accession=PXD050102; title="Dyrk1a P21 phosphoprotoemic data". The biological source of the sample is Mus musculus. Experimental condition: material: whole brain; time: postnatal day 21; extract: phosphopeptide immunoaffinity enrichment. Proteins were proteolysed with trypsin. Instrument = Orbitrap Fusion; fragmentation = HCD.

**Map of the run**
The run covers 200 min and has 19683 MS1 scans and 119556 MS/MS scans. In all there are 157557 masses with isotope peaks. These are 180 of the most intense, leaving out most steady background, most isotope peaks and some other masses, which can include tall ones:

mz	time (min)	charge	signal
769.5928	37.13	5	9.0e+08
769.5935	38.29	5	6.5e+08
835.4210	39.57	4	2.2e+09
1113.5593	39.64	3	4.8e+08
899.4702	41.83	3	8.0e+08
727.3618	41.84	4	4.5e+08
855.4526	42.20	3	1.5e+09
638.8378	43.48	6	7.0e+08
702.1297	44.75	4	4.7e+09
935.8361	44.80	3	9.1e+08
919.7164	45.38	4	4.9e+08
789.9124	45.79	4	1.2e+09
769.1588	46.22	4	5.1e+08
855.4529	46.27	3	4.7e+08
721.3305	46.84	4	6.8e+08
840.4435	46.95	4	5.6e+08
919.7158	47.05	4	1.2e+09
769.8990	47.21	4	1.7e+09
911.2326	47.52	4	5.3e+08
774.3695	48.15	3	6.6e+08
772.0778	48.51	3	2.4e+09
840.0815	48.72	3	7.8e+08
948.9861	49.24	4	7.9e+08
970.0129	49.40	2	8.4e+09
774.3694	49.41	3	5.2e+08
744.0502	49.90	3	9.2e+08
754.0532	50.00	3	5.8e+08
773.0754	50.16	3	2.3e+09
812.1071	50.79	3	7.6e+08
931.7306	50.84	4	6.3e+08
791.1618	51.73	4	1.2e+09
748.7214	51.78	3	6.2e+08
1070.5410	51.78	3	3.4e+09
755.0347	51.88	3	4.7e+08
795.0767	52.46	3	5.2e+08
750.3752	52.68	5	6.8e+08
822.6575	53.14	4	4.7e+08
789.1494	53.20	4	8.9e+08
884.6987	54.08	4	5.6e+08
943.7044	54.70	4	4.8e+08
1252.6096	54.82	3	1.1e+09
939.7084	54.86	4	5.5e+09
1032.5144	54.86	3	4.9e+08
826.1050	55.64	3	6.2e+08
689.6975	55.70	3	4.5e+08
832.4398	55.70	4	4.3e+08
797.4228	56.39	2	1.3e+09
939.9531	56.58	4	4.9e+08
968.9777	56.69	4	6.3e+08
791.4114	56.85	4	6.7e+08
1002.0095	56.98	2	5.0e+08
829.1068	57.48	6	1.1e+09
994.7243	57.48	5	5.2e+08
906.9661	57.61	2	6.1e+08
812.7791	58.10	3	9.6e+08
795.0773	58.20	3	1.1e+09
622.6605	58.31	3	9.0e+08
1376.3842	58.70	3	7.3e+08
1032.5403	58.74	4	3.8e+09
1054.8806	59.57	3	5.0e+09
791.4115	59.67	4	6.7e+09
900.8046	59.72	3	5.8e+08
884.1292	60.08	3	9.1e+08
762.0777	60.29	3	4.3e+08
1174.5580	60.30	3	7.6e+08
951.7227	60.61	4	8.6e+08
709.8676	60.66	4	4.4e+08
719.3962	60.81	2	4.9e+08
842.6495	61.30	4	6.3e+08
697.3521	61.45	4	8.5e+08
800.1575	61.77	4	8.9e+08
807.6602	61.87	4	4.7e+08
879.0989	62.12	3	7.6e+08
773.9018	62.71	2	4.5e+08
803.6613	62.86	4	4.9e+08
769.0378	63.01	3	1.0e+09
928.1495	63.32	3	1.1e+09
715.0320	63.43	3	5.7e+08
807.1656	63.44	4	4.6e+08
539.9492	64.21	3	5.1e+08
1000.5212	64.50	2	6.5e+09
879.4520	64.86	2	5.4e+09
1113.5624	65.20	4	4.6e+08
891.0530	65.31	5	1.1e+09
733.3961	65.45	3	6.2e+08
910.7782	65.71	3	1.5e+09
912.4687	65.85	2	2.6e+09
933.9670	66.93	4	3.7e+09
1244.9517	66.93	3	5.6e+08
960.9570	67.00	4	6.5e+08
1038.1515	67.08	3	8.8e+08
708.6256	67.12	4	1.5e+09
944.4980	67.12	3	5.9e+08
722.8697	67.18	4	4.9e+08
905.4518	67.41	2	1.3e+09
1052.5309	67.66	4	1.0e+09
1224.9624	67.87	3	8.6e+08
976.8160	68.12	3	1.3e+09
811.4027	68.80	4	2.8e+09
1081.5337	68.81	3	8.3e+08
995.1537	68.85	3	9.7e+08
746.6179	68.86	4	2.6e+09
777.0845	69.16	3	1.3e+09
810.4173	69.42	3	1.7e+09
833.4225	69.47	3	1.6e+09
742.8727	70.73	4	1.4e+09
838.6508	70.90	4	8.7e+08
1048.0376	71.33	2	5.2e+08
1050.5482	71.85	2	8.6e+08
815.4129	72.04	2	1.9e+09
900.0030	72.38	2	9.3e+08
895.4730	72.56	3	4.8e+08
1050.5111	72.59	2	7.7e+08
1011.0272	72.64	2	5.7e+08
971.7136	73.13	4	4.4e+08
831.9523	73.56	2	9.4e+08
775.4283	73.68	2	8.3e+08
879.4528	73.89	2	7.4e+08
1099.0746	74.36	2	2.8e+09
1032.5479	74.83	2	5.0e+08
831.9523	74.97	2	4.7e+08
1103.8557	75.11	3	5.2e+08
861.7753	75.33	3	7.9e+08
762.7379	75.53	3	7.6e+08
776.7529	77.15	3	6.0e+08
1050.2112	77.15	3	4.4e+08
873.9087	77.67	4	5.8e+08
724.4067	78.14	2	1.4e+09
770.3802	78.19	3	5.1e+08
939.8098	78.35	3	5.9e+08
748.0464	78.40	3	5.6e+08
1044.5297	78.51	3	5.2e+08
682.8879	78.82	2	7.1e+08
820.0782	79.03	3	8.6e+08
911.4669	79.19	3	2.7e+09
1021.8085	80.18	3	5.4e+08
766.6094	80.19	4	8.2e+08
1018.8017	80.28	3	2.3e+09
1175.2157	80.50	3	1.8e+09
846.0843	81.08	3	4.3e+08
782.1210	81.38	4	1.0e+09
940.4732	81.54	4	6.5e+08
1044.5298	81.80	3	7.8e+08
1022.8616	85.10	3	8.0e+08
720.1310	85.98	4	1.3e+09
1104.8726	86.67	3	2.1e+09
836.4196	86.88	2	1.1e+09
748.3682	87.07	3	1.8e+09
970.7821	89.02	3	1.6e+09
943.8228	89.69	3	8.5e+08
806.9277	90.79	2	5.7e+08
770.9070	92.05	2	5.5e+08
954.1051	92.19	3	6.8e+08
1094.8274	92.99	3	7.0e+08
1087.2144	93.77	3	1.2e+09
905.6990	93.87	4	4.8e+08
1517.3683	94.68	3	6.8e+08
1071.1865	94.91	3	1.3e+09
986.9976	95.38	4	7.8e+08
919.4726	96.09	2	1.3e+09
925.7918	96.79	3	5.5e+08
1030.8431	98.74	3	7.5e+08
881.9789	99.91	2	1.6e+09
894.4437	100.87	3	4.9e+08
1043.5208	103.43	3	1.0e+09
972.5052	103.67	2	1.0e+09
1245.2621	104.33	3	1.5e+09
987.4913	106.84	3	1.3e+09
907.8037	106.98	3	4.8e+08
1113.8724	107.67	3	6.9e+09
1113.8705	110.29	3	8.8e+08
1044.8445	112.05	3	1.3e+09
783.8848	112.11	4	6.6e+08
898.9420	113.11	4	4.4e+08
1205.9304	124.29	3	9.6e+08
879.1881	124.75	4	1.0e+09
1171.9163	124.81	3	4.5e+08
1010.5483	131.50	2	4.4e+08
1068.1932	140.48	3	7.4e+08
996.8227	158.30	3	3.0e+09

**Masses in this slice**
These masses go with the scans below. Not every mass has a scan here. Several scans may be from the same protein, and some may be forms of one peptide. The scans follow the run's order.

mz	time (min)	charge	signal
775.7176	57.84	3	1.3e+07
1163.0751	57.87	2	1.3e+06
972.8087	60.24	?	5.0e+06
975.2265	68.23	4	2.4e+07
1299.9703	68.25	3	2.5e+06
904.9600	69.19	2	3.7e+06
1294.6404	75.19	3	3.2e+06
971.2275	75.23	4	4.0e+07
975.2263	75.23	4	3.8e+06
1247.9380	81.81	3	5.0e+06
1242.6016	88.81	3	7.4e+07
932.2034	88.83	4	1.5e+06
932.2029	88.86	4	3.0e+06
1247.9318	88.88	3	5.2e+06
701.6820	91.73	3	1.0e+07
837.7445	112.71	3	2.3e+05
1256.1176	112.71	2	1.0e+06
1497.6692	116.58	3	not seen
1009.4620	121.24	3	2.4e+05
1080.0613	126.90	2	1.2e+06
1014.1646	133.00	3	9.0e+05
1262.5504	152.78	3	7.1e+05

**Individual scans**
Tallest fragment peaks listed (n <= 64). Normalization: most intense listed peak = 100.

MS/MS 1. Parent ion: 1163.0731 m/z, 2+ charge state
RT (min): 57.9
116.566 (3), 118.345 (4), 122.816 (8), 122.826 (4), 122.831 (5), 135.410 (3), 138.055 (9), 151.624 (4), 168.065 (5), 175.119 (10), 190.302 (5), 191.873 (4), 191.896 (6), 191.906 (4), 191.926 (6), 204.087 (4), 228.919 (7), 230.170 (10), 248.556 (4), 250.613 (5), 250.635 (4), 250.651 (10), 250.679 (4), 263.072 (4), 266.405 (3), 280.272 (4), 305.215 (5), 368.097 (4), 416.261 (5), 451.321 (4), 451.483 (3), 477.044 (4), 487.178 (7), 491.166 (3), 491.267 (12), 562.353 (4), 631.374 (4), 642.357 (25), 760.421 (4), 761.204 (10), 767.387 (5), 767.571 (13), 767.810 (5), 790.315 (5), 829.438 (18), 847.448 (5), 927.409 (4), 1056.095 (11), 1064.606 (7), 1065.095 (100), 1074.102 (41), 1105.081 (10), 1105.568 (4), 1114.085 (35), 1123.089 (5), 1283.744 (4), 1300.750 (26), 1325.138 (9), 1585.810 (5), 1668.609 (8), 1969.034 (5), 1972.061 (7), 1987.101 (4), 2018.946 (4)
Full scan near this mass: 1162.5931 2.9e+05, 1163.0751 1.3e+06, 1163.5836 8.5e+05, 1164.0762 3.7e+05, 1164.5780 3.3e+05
Marked peaks:
y1: 175.119
whole tag: 305.215
y3: 416.261
b2: 562.353
b3-H3PO4: 631.374
y5: 642.357
b4-H3PO4: 760.421
b5-H3PO4: 927.409
parent-H3PO4 2+: 1114.085
y8: 1300.750
b8-H3PO4: 1585.810
Proposed peptides:
* [Acetyl]-SK[TMTpro]S[Phospho]ES[Phospho]PK[TMTpro]EPEQLR (prob. 0.90)
* [Acetyl]-S[Phospho]K[TMTpro]SES[Phospho]PK[TMTpro]EPEQLR (prob. 0.05)
The peaks do not settle the modification site.
Source protein: Heterogeneous nuclear ribonucleoprotein A1 (Hnrnpa1, P49312)

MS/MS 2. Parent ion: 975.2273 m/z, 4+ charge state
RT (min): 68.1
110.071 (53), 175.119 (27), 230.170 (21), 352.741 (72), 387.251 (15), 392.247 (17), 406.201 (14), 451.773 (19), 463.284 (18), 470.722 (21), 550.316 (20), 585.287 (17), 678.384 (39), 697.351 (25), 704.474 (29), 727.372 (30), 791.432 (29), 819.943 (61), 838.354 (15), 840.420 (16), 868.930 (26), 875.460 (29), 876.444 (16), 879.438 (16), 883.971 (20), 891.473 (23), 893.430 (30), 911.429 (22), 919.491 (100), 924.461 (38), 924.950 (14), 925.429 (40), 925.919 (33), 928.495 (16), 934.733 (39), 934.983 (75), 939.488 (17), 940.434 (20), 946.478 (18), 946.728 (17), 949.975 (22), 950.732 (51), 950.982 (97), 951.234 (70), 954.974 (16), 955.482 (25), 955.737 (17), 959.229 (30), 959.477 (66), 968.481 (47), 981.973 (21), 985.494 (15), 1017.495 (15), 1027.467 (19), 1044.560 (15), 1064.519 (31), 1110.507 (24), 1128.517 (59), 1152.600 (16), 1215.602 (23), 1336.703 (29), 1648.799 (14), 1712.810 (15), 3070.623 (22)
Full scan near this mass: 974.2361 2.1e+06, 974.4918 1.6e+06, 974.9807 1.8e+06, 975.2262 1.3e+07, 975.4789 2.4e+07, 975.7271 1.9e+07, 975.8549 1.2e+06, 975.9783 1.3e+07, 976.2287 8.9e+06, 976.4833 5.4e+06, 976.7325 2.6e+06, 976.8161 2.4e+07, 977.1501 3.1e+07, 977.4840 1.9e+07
Marked peaks:
Imm-H: 110.071
y1: 175.119
y3 2+: 352.741
y4-H3PO4 2+: 387.251
b1: 392.247
y5-H3PO4 2+: 451.773
b2: 463.284
b3: 550.316
int(PTGITD): 585.287
y9-H3PO4 2+: 678.384
b4: 697.351
y3: 704.474
y9 2+: 727.372
y11-H3PO4 2+: 791.432
y12-H3PO4 2+: 819.943
y11 2+: 840.420
y12 2+: 868.930
b6-CH4SO: 876.444
y13-H3PO4 2+: 883.971
y14-H3PO4 2+: 919.491
b15 2+: 925.429
b6: 940.434
parent-H3PO4 4+: 950.732
parent-H3PO4 4+ 13C: 950.982
parent-H3PO4 4+ 13C2: 951.234
parent-CH4SO 4+: 959.229
y14-H2O 2+: 959.477
y14 2+: 968.481
b16 2+: 981.973
b17 2+: 1017.495
b7: 1027.467
y16-H3PO4 2+: 1044.560
b8-CH4SO: 1064.519
b8-H2O: 1110.507
b8: 1128.517
y18-H3PO4 2+: 1152.600
y22-H3PO4 2+: 1336.703
b14-CH4SO: 1648.799
b14: 1712.810
Proposed peptides:
* [TMTpro]-SASM[Oxidation]NESTPTGITDHIAQGPEPNLEES[Phospho]PK[TMTpro]R (prob. 0.99)
Source protein: OCIA domain-containing protein 1 (Ociad1, Q9CRD0)

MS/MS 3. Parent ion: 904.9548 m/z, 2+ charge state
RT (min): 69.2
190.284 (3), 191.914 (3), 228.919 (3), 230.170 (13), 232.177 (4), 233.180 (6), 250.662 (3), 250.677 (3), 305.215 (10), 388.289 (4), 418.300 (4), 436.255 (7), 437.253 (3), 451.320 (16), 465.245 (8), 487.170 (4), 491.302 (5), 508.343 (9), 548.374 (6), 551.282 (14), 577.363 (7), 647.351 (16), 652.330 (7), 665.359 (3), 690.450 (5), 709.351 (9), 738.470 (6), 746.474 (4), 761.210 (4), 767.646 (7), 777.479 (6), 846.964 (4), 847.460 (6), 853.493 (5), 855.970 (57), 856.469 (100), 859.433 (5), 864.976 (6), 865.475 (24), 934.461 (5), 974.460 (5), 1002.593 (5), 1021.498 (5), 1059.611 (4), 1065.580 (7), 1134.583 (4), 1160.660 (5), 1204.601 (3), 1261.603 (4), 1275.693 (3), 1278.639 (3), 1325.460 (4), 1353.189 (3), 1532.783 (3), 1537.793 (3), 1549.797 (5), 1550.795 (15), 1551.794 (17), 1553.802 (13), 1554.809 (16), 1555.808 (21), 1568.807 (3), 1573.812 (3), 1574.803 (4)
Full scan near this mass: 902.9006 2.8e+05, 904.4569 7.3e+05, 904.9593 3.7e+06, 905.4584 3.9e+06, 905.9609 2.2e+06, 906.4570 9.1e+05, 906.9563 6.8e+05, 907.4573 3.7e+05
Marked peaks:
whole tag: 305.215
b1: 436.255
y1: 451.320
y2: 508.343
b2: 551.282
y3-H3PO4: 577.363
b3: 652.330
y4-H3PO4: 690.450
b4: 709.351
y5-H3PO4: 777.479
parent-H3PO4 2+: 855.970
parent-H3PO4 2+ 13C: 856.469
b6: 934.461
y7-H3PO4: 1002.593
b7: 1021.498
y8-H3PO4: 1059.611
b8: 1134.583
y9-H3PO4: 1160.660
y10-H3PO4: 1275.693
Proposed peptides:
* [TMTpro]-MDTGPQSLS[Phospho]GK[TMTpro] (prob. 0.99)
Source protein: General transcription factor IIF subunit 1 (Gtf2f1, Q3THK3)

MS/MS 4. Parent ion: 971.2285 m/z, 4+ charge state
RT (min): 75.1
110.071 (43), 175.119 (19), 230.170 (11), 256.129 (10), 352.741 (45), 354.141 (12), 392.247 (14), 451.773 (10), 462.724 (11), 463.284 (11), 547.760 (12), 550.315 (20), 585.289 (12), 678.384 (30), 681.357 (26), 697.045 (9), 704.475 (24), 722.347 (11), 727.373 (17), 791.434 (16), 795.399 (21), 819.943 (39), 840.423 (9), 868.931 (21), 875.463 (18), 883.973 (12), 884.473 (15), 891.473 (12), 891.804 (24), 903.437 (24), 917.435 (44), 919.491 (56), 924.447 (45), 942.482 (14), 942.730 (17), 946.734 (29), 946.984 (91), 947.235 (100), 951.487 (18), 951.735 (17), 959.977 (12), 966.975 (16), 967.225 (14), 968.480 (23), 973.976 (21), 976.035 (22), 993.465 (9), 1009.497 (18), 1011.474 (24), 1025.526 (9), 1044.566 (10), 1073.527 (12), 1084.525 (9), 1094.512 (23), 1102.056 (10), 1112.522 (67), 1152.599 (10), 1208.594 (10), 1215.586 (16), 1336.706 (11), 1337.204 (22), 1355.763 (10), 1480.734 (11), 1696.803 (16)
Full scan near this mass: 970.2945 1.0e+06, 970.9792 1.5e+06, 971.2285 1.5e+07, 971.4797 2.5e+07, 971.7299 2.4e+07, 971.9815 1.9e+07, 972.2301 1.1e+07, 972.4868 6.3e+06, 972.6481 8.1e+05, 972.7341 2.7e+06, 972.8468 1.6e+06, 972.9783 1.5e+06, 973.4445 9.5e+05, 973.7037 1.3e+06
Against scan 2, this peptide measures about 16.00 Da lighter. Recurring here: that scan's b3, y1, y3, y3 2+, y9 2+, y11 2+, y12 2+ and y14 2+. Moved by the same mass: scan 2's b4 to 681.357, b6 to 924.447, b7 to 1011.474, b8 to 1112.522, b14 to 1696.803.
Marked peaks:
Imm-H: 110.071
y1: 175.119
int(PTG): 256.129
y3 2+: 352.741
int(TDH): 354.141
b1: 392.247
y5-H3PO4 2+: 451.773
b2: 463.284
b3: 550.315
int(PTGITD): 585.289
y9-H3PO4 2+: 678.384
b4: 681.357
y3: 704.475
y9 2+: 727.373
y11-H3PO4 2+: 791.434
b5: 795.399
y12-H3PO4 2+: 819.943
y11 2+: 840.423
y12 2+: 868.931
y13-H3PO4 2+: 883.973
y13-H3PO4 2+ 13C: 884.473
b15 2+: 917.435
y14-H3PO4 2+: 919.491
b6: 924.447
parent-H3PO4 4+: 946.734
parent-H3PO4 4+ 13C: 946.984
parent-H3PO4 4+ 13C2: 947.235
parent-NH3 4+: 966.975
parent-NH3 4+ 13C: 967.225
y14 2+: 968.480
b16 2+: 973.976
y15-H3PO4 2+: 976.035
b7-H2O: 993.465
b17 2+: 1009.497
b7: 1011.474
y16-H3PO4 2+: 1044.566
b18 2+: 1073.527
a8: 1084.525
b8-H2O: 1094.512
b8: 1112.522
y18-H3PO4 2+: 1152.599
y22-H3PO4 2+: 1336.706
y22-H3PO4 2+ 13C: 1337.204
y9-H3PO4: 1355.763
b12: 1480.734
b14: 1696.803
Proposed peptides:
* [TMTpro]-SASMNESTPTGITDHIAQGPEPNLEES[Phospho]PK[TMTpro]R (prob. 0.99)
Source protein: OCIA domain-containing protein 1 (Ociad1, Q9CRD0)

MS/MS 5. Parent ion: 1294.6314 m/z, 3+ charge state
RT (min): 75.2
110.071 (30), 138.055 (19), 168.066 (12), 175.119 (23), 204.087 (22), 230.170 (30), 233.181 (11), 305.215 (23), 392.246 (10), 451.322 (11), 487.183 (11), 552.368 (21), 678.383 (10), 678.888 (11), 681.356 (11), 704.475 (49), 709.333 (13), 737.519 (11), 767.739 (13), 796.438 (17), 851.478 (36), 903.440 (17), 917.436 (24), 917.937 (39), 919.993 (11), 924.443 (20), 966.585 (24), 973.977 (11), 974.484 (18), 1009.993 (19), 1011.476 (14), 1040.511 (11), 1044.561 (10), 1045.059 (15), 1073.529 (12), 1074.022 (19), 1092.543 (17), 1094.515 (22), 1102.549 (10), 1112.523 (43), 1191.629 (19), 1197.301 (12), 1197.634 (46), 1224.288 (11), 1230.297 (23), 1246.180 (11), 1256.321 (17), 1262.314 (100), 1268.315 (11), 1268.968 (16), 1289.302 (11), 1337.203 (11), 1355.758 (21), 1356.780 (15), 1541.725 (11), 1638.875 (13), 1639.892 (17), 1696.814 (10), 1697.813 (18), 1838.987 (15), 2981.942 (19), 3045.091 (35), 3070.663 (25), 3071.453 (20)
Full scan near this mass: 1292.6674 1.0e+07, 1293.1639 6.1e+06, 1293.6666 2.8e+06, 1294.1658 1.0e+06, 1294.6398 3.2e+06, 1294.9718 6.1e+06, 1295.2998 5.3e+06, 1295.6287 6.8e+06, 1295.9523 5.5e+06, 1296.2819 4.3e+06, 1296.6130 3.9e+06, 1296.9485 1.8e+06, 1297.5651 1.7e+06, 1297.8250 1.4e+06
Same neutral mass as scan 4, at another charge and at about the same time. Recurring here: scan 4's b7, b8, b14, b15 2+, b16 2+, b18 2+, y1 and y3.
Marked peaks:
Imm-H: 110.071
y1: 175.119
whole tag: 305.215
b1: 392.246
y9-H3PO4 2+: 678.383
y9-H3PO4 2+ 13C: 678.888
b4: 681.356
y3: 704.475
b15 2+: 917.436
b15 2+ 13C: 917.937
b6: 924.443
b16 2+: 973.977
b16 2+ 13C: 974.484
b7: 1011.476
y16-H3PO4 2+: 1044.561
y16-H3PO4 2+ 13C: 1045.059
b18 2+: 1073.529
b18 2+ 13C: 1074.022
b8-H2O: 1094.515
b8: 1112.523
y9-H3PO4: 1355.758
y12-H3PO4: 1638.875
y12-H3PO4 13C: 1639.892
b14: 1696.814
b14 13C: 1697.813
Proposed peptides:
* [TMTpro]-SASMNESTPTGITDHIAQGPEPNLEES[Phospho]PK[TMTpro]R (prob. 0.90)
Source protein: OCIA domain-containing protein 1 (Ociad1, Q9CRD0)

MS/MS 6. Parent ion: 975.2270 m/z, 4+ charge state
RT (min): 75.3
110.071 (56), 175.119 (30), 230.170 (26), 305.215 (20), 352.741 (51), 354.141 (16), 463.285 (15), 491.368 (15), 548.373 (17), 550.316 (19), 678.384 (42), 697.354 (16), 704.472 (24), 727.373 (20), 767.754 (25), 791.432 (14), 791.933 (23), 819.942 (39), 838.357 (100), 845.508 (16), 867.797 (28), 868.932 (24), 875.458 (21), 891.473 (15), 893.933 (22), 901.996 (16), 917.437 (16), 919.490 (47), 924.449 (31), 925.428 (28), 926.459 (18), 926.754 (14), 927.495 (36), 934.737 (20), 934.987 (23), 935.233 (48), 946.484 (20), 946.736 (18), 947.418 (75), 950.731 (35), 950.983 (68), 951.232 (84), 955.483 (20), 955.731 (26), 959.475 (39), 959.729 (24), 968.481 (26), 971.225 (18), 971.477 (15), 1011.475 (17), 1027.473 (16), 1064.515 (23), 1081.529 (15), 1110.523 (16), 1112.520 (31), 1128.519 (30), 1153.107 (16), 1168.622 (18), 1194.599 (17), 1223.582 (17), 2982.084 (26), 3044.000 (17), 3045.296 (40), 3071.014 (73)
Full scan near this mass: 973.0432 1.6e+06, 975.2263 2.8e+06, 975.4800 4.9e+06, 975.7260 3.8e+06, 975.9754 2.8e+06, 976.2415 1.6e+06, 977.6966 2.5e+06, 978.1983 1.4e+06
The same precursor as scan 2, but 7 min later. Recurring here: that scan's b8, b15 2+, y1, y3, y3 2+, y9 2+, y12 2+ and y14 2+.
Marked peaks:
Imm-H: 110.071
y1: 175.119
whole tag: 305.215
y3 2+: 352.741
int(TDH): 354.141
b2: 463.285
b3: 550.316
y9-H3PO4 2+: 678.384
b4: 697.354
y3: 704.472
y9 2+: 727.373
y11-H3PO4 2+: 791.432
y11-H3PO4 2+ 13C: 791.933
y12-H3PO4 2+: 819.942
y12 2+: 868.932
y14-H3PO4 2+: 919.490
y13-NH3 2+: 924.449
b15 2+: 925.428
parent-H3PO4 4+: 950.731
parent-H3PO4 4+ 13C: 950.983
parent-H3PO4 4+ 13C2: 951.232
y14-H2O 2+: 959.475
y14 2+: 968.481
b7: 1027.473
b8-CH4SO: 1064.515
b18 2+: 1081.529
y6-NH3: 1112.520
b8: 1128.519
Proposed peptides:
* [TMTpro]-SASM[Oxidation]NESTPTGITDHIAQGPEPNLEES[Phospho]PK[TMTpro]R (prob. 0.90)
Source protein: OCIA domain-containing protein 1 (Ociad1, Q9CRD0)

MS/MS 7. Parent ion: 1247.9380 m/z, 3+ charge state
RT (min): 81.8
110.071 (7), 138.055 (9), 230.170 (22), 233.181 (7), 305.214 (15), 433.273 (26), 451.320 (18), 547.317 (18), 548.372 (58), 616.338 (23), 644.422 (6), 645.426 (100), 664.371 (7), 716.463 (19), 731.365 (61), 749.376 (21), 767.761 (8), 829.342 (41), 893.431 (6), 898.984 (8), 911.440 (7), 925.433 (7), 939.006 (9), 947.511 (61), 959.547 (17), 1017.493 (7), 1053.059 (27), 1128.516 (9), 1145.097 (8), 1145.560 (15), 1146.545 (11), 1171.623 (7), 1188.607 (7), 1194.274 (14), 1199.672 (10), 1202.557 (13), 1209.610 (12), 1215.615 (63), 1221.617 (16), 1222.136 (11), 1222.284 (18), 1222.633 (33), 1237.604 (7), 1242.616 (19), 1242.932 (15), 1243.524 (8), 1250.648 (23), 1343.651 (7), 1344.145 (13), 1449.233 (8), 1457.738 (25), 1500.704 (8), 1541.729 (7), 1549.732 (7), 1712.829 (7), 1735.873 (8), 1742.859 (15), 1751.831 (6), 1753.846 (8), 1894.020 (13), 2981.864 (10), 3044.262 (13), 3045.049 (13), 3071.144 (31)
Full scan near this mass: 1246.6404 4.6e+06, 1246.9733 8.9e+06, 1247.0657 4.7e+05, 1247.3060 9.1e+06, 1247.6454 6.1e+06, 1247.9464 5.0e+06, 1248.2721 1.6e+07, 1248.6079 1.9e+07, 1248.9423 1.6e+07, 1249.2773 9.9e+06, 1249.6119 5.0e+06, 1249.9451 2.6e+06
Relative to scan 6, the neutral mass is about 156.09 Da lighter. Shared peaks include that scan's b8 and b15 2+. Moved by the same mass: scan 6's y3 to 548.372 (y2 here).
Marked peaks:
Imm-H: 110.071
whole tag: 305.214
y1: 451.320
y2: 548.372
b15 2+: 925.433
b17 2+: 1017.493
b8: 1128.516
Proposed peptides:
* [TMTpro]-SASM[Oxidation]NESTPTGITDHIAQGPEPNLEES[Phospho]PK[TMTpro] (prob. 0.90)
Source protein: OCIA domain-containing protein 1 (Ociad1, Q9CRD0)

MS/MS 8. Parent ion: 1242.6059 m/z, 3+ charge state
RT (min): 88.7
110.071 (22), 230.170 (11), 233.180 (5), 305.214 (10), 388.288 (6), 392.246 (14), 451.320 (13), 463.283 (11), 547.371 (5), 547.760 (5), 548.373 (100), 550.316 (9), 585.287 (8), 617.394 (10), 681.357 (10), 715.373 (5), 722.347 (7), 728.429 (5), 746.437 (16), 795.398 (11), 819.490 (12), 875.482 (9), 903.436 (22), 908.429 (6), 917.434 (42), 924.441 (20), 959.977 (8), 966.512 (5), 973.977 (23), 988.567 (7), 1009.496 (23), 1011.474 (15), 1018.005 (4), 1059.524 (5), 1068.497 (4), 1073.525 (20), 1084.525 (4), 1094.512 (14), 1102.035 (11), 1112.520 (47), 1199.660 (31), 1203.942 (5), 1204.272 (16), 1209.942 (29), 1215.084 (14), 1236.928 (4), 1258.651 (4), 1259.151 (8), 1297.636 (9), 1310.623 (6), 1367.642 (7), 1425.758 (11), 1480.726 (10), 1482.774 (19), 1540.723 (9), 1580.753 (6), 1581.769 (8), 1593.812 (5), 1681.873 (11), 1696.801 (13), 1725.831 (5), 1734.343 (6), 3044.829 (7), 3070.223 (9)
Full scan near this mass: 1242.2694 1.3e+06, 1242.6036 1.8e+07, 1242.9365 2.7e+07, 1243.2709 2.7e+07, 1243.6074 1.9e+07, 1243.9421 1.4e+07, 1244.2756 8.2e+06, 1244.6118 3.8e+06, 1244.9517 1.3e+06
Against scan 7, the neutral mass is about 16.00 Da lighter. Recurring here: that scan's y1 and y2. Shifted by that mass, divided by the ion's charge: scan 7's b8 to 1112.520, b15 2+ to 917.434, b17 2+ to 1009.496.
Marked peaks:
Imm-H: 110.071
whole tag: 305.214
b1: 392.246
y1: 451.320
b2: 463.283
y2: 548.373
b3: 550.316
int(PTGITD): 585.287
y3-H3PO4: 617.394
b4: 681.357
y3: 715.373
y4-H3PO4: 746.437
b5: 795.398
y5-H3PO4: 875.482
b15-H2O 2+: 908.429
b15 2+: 917.434
b6: 924.441
y15-H3PO4 2+: 966.512
b16 2+: 973.977
y6-H3PO4: 988.567
b17 2+: 1009.496
b7: 1011.474
b18 2+: 1073.525
a8: 1084.525
b8-H2O: 1094.512
b19 2+: 1102.035
b8: 1112.520
y8-H3PO4: 1199.660
parent-H3PO4 3+: 1209.942
b21 2+: 1215.084
parent-NH3 3+: 1236.928
y21-H3PO4 2+: 1258.651
y21-H3PO4 2+ 13C: 1259.151
y8: 1297.636
b10: 1310.623
b11: 1367.642
y10-H3PO4: 1425.758
b12: 1480.726
y11-H3PO4: 1482.774
b27-H3PO4 2+: 1540.723
y11: 1580.753
b13: 1581.769
y13-H3PO4: 1681.873
b14: 1696.801
Proposed peptides:
* [TMTpro]-SASMNESTPTGITDHIAQGPEPNLEES[Phospho]PK[TMTpro] (prob. 0.99)
Source protein: OCIA domain-containing protein 1 (Ociad1, Q9CRD0)

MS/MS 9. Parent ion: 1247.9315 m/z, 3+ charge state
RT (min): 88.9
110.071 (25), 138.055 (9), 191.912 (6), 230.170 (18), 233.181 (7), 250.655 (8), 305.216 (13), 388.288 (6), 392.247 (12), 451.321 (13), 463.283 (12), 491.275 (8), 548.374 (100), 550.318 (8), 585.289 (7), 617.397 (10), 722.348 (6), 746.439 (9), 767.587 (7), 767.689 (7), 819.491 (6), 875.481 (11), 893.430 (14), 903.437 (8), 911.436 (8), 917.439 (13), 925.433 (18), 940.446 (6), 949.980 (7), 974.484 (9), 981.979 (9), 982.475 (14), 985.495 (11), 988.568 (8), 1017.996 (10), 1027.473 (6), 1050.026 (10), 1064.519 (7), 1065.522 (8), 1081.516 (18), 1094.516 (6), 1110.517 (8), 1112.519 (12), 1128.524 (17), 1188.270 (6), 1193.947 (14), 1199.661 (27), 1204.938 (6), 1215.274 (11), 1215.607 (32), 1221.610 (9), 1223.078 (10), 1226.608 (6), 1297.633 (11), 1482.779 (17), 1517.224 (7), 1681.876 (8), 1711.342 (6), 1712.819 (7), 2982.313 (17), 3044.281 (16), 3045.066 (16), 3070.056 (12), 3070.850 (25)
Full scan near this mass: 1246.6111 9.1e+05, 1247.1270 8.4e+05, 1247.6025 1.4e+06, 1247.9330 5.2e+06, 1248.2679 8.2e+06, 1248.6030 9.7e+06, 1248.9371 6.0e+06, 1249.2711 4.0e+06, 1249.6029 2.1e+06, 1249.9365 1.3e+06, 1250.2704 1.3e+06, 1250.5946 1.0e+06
The same precursor as scan 7, but 7 min later. The peaks in common include scan 7's b8, b15 2+, y1 and y2.
Marked peaks:
Imm-H: 110.071
whole tag: 305.216
b1: 392.247
y1: 451.321
b2: 463.283
y2: 548.374
b3: 550.318
int(PTGITD): 585.289
y3-H3PO4: 617.397
y4-H3PO4: 746.439
y5-H3PO4: 875.481
b15 2+: 925.433
b6: 940.446
b16 2+: 981.979
b16 2+ 13C: 982.475
y6-H3PO4: 988.568
b7: 1027.473
y16-NH3 2+: 1064.519
b18 2+: 1081.516
b8-H2O: 1110.517
b8: 1128.524
y8-H3PO4: 1199.661
parent-H3PO4 3+: 1215.274
parent-H3PO4 3+ 13C: 1215.607
b21 2+: 1223.078
parent-CH4SO 3+: 1226.608
y8: 1297.633
y11-H3PO4: 1482.779
y13-H3PO4: 1681.876
b14: 1712.819
Proposed peptides:
* [TMTpro]-SASM[Oxidation]NESTPTGITDHIAQGPEPNLEES[Phospho]PK[TMTpro] (prob. 0.99)
Source protein: OCIA domain-containing protein 1 (Ociad1, Q9CRD0)

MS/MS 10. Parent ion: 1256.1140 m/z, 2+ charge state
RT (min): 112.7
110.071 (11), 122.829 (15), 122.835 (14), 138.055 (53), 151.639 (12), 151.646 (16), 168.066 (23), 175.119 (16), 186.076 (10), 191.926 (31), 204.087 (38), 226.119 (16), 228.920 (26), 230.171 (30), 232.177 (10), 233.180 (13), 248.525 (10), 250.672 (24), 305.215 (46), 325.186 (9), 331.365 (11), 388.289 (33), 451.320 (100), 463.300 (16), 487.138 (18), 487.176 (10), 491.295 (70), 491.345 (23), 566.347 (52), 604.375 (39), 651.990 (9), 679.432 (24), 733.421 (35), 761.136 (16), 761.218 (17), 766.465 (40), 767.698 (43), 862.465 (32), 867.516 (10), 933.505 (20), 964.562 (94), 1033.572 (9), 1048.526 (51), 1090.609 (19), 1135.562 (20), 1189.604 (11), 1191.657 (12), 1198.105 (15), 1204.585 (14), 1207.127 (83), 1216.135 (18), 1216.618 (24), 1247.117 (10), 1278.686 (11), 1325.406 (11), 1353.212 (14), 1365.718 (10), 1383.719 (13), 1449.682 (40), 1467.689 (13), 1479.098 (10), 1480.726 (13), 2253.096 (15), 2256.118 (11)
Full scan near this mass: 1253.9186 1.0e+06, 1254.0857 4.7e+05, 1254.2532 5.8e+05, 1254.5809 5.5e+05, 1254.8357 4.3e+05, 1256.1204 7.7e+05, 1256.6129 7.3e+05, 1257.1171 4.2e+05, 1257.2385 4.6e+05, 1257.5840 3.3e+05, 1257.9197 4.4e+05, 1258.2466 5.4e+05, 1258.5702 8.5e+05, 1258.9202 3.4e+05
Marked peaks:
whole tag: 305.215
y1: 451.320
a1: 463.300
b1: 491.295
y2: 566.347
b2: 604.375
y3: 679.432
b3: 733.421
y4: 766.465
b4: 862.465
y5: 867.516
b5: 933.505
y6: 964.562
b6: 1048.526
y8-H3PO4: 1090.609
b7: 1135.562
y9-H3PO4: 1191.657
b8-H2O: 1204.585
parent-H3PO4 2+: 1207.127
parent-H2O 2+: 1247.117
y10-H3PO4: 1278.686
y11-H3PO4: 1365.718
b11-H3PO4: 1449.682
Proposed peptides:
* [TMTpro]-WLEEADSSTGS[Phospho]PTSIDK[TMTpro] (prob. 0.98)
Source protein: POU domain, class 3, transcription factor 3 (Pou3f3, P31361) (or a close relative)

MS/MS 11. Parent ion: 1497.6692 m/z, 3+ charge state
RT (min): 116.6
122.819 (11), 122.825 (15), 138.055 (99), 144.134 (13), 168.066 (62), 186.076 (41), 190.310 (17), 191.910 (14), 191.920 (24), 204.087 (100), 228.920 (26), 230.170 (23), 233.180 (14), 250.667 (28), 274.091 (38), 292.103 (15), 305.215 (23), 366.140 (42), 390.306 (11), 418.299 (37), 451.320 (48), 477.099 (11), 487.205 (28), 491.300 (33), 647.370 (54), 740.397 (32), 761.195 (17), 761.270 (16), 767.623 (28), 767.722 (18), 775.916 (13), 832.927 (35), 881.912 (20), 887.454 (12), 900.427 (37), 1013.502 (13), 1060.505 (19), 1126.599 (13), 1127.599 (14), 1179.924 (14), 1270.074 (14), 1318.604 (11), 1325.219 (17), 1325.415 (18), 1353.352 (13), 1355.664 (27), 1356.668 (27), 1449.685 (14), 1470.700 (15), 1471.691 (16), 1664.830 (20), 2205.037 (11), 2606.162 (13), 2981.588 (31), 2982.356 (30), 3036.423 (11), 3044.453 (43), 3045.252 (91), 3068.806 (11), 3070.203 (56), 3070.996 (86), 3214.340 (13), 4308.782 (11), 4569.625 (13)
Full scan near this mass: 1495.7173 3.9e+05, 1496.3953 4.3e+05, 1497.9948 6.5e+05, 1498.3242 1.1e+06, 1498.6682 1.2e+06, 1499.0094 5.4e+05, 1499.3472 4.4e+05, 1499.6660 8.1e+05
Marked peaks:
whole tag: 305.215
a1: 390.306
b1: 418.299
y1: 451.320
b4: 647.370
y3: 740.397
b11-H3PO4 2+: 832.927
b11 2+: 881.912
b7-H3PO4: 887.454
y4: 900.427
y5: 1013.502
b15-H3PO4 2+: 1060.505
y6: 1126.599
y6 13C: 1127.599
b19-H3PO4 2+: 1318.604
y9: 1355.664
y9 13C: 1356.668
b11-H3PO4: 1664.830
Proposed peptides:
* [TMTpro]-IGGDGNS[Phospho]K[TMTpro]DDDPNEDWC[Carbamidomethyl]AVC[Carbamidomethyl]QNGGDLLC[Carbamidomethyl]C[Carbamidomethyl]EK[TMTpro] (prob. 0.90)
Source protein: E3 ubiquitin-protein ligase TRIM33 (Trim33, Q99PP7)

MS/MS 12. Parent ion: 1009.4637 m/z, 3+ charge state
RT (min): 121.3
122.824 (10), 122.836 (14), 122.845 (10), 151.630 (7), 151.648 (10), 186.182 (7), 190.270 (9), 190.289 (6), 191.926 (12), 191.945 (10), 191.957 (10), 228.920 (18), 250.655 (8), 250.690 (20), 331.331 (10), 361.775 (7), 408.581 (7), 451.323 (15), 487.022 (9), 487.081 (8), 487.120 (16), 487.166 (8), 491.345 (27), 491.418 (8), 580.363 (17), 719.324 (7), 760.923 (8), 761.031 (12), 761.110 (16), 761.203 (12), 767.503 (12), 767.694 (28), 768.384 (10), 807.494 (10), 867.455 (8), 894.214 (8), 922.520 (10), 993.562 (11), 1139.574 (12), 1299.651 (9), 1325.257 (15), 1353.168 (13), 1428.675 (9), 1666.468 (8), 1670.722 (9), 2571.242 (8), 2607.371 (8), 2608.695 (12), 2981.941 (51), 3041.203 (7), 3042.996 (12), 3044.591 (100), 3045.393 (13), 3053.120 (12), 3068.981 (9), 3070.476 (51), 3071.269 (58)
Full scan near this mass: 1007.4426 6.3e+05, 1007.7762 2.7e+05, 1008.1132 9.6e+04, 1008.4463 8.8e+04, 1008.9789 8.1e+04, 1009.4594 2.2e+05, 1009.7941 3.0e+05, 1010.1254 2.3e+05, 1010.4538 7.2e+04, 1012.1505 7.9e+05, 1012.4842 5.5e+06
Marked peaks:
y1: 451.323
y2: 580.363
b4: 768.384
y4: 807.494
b5: 867.455
y5: 922.520
y6: 993.562
b8: 1139.574
Proposed peptides:
* [TMTpro]-FDSNVSGQSS[Phospho]FGTS[Phospho]PAADNIEK[TMTpro] (prob. 0.30)
* [TMTpro]-FDSNVSGQS[Phospho]SFGTS[Phospho]PAADNIEK[TMTpro] (prob. 0.20)
* [TMTpro]-FDSNVSGQSSFGT[Phospho]S[Phospho]PAADNIEK[TMTpro] (prob. 0.15)
* [TMTpro]-FDSNVSGQS[Phospho]S[Phospho]FGTSPAADNIEK[TMTpro] (prob. 0.05)
The peaks do not settle the modification site.
Source protein: OCIA domain-containing protein 1 (Ociad1, Q9CRD0), if the peptide is right

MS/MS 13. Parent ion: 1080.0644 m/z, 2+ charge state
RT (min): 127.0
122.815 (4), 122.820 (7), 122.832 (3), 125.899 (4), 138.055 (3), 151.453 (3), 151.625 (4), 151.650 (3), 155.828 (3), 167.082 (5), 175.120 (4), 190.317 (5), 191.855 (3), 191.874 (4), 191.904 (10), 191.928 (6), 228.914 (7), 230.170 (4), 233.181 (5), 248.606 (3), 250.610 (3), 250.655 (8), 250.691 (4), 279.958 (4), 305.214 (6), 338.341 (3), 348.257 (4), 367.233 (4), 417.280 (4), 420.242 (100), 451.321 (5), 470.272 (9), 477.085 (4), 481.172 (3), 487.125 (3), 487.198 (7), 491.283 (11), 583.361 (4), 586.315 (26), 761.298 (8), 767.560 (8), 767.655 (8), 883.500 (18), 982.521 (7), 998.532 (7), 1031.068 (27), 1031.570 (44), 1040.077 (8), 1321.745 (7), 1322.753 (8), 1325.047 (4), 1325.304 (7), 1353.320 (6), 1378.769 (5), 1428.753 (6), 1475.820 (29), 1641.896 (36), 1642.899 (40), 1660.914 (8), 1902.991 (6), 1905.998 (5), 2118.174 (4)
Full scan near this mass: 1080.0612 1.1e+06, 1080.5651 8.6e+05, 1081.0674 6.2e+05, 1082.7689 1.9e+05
Marked peaks:
y1: 175.120
whole tag: 305.214
b1: 420.242
y4: 470.272
y5: 583.361
b3-H3PO4: 586.315
y8: 883.500
y9: 998.532
parent-H3PO4 2+: 1031.068
parent-H3PO4 2+ 13C: 1031.570
y12: 1321.745
y12 13C: 1322.753
y13: 1378.769
y14: 1475.820
y16-H3PO4: 1641.896
y16-H3PO4 13C: 1642.899
Proposed peptides:
* [TMTpro]-DPS[Phospho]PGPLIDVSNIPTPR (prob. 0.99)
Source protein: Exocyst complex component 4 (Exoc4, O35382)

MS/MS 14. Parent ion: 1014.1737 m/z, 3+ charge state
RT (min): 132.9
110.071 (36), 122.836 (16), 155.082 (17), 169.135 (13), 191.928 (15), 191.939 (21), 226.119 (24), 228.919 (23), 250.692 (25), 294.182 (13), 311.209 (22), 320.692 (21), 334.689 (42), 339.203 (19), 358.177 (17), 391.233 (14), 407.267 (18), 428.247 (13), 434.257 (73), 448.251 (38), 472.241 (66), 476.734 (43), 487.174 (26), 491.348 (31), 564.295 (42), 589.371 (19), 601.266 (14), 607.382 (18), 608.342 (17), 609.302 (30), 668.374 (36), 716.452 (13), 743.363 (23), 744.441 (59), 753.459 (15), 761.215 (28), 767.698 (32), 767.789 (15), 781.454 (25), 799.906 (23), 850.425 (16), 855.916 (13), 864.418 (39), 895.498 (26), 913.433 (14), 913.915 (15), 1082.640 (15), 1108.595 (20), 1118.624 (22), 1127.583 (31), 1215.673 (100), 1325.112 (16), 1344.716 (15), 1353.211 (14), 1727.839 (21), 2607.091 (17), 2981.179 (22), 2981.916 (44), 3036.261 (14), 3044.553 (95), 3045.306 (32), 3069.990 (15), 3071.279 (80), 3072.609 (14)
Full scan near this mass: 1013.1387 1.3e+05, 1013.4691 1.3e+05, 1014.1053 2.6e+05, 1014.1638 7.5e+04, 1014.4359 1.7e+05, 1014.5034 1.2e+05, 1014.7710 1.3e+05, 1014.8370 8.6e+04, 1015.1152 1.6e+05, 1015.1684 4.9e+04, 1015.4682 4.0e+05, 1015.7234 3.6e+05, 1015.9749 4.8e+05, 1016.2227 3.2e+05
Marked peaks:
Imm-H: 110.071
int(PG): 155.082
int(PGA): 226.119
int(PPV): 294.182
b3 2+: 334.689
int(PGAI): 339.203
b4 2+: 391.233
int(PPVL): 407.267
b1: 434.257
b5 2+: 448.251
y5: 472.241
b7-H3PO4 2+: 564.295
int(PTC[Carbamidomethyl]LE): 601.266
int(PPVLSI): 607.382
y12 2+: 608.342
y6: 609.302
b3: 668.374
b10-H3PO4 2+: 743.363
a4: 753.459
b4: 781.454
b11-H3PO4 2+: 799.906
b12-H3PO4 2+: 864.418
b5: 895.498
y11: 1118.624
b7-H3PO4: 1127.583
y12: 1215.673
y13: 1344.716
b12-H3PO4: 1727.839
Proposed peptides:
* [TMTpro]-EPHLNYS[Phospho]PTC[Carbamidomethyl]LEPPVLSIHPGAID (prob. 0.90)
Source protein: Immunoglobulin superfamily member 3 (Igsf3, Q6ZQA6)

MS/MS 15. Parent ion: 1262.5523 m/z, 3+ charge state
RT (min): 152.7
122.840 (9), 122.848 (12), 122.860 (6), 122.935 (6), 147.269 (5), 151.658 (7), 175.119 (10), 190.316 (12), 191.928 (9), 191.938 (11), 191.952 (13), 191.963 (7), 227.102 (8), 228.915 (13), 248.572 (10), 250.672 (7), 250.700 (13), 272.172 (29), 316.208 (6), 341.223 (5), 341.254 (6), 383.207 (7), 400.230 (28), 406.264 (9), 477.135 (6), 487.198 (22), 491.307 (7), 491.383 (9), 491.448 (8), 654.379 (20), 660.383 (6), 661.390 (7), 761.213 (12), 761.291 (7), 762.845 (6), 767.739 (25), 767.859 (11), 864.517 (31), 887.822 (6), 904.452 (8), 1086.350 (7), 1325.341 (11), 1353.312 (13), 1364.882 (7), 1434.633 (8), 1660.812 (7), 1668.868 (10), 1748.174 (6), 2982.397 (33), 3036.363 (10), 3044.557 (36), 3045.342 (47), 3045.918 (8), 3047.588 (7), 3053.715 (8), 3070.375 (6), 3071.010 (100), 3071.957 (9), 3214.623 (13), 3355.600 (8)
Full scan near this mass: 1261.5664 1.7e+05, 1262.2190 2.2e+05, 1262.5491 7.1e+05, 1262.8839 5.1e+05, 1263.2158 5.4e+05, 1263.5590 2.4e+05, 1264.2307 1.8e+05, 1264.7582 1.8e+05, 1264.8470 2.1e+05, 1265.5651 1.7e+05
Marked peaks:
y1: 175.119
y2: 272.172
y3-NH3: 383.207
y3: 400.230
b1: 406.264
b3: 654.379
y5: 660.383
y5 13C: 661.390
b5: 864.517
y7: 904.452
Proposed peptides:
* [TMTpro]-TFTPLPEFEQDEDDGEVTEDS[Phospho]DEDFIQPR with an M+1 precursor (prob. 0.60)
* [TMTpro]-TFTPLPEFEQDEDDGEVT[Phospho]EDSDEDFIQPR with an M+1 precursor (prob. 0.30)
The peaks do not settle the modification site.
Source protein: E3 ubiquitin-protein ligase TRIM33 (Trim33, Q99PP7)

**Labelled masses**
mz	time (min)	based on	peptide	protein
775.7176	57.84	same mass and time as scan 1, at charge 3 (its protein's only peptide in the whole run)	[Acetyl]-SK[TMTpro]S[Phospho]ES[Phospho]PK[TMTpro]EPEQLR (site uncertain)	Hnrnpa1 (rests on one peptide)
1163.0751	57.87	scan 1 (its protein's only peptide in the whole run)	[Acetyl]-SK[TMTpro]S[Phospho]ES[Phospho]PK[TMTpro]EPEQLR (site uncertain)	Hnrnpa1 (rests on one peptide)
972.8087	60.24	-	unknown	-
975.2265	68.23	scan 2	[TMTpro]-SASM[Oxidation]NESTPTGITDHIAQGPEPNLEES[Phospho]PK[TMTpro]R	Ociad1
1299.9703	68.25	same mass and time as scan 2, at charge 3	[TMTpro]-SASM[Oxidation]NESTPTGITDHIAQGPEPNLEES[Phospho]PK[TMTpro]R	Ociad1
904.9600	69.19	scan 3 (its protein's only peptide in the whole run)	[TMTpro]-MDTGPQSLS[Phospho]GK[TMTpro]	Gtf2f1 (rests on one peptide)
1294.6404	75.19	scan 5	[TMTpro]-SASMNESTPTGITDHIAQGPEPNLEES[Phospho]PK[TMTpro]R	Ociad1
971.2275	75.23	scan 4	[TMTpro]-SASMNESTPTGITDHIAQGPEPNLEES[Phospho]PK[TMTpro]R	Ociad1
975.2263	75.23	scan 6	[TMTpro]-SASM[Oxidation]NESTPTGITDHIAQGPEPNLEES[Phospho]PK[TMTpro]R	Ociad1
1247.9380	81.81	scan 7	[TMTpro]-SASM[Oxidation]NESTPTGITDHIAQGPEPNLEES[Phospho]PK[TMTpro]	Ociad1
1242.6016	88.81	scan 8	[TMTpro]-SASMNESTPTGITDHIAQGPEPNLEES[Phospho]PK[TMTpro]	Ociad1
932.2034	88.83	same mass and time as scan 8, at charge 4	[TMTpro]-SASMNESTPTGITDHIAQGPEPNLEES[Phospho]PK[TMTpro]	Ociad1
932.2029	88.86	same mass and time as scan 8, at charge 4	[TMTpro]-SASMNESTPTGITDHIAQGPEPNLEES[Phospho]PK[TMTpro]	Ociad1
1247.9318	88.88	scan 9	[TMTpro]-SASM[Oxidation]NESTPTGITDHIAQGPEPNLEES[Phospho]PK[TMTpro]	Ociad1
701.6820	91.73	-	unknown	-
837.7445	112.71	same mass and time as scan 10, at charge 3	[TMTpro]-WLEEADSSTGS[Phospho]PTSIDK[TMTpro]	Pou3f3 (or a close relative)
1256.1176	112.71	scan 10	[TMTpro]-WLEEADSSTGS[Phospho]PTSIDK[TMTpro]	Pou3f3 (or a close relative)
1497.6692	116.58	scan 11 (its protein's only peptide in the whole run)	[TMTpro]-IGGDGNS[Phospho]K[TMTpro]DDDPNEDWC[Carbamidomethyl]AVC[Carbamidomethyl]QNGGDLLC[Carbamidomethyl]C[Carbamidomethyl]EK[TMTpro]	Trim33 (rests on one peptide)
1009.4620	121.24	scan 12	[TMTpro]-FDSNVSGQSS[Phospho]FGTS[Phospho]PAADNIEK[TMTpro] (only a guess)	Ociad1, if the peptide is right
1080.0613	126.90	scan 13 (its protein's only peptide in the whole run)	[TMTpro]-DPS[Phospho]PGPLIDVSNIPTPR	Exoc4 (rests on one peptide)
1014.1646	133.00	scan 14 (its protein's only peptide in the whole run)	[TMTpro]-EPHLNYS[Phospho]PTC[Carbamidomethyl]LEPPVLSIHPGAID	Igsf3 (rests on one peptide)
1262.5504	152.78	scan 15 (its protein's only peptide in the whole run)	[TMTpro]-TFTPLPEFEQDEDDGEVTEDS[Phospho]DEDFIQPR with an M+1 precursor (site uncertain)	Trim33 (rests on one peptide)

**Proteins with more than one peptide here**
- Scans 2, 4, 5, 6, 7, 8 and 9: 2 peptides of OCIA domain-containing protein 1 (Ociad1, Q9CRD0). These scans cover residues 167-196 of its 247 residues. Scan 12 may belong here too.
- Scans 11 and 15: 2 peptides of E3 ubiquitin-protein ligase TRIM33 (Trim33, Q99PP7). These scans cover residues 889-919 and 1100-1128 of its 1142 residues.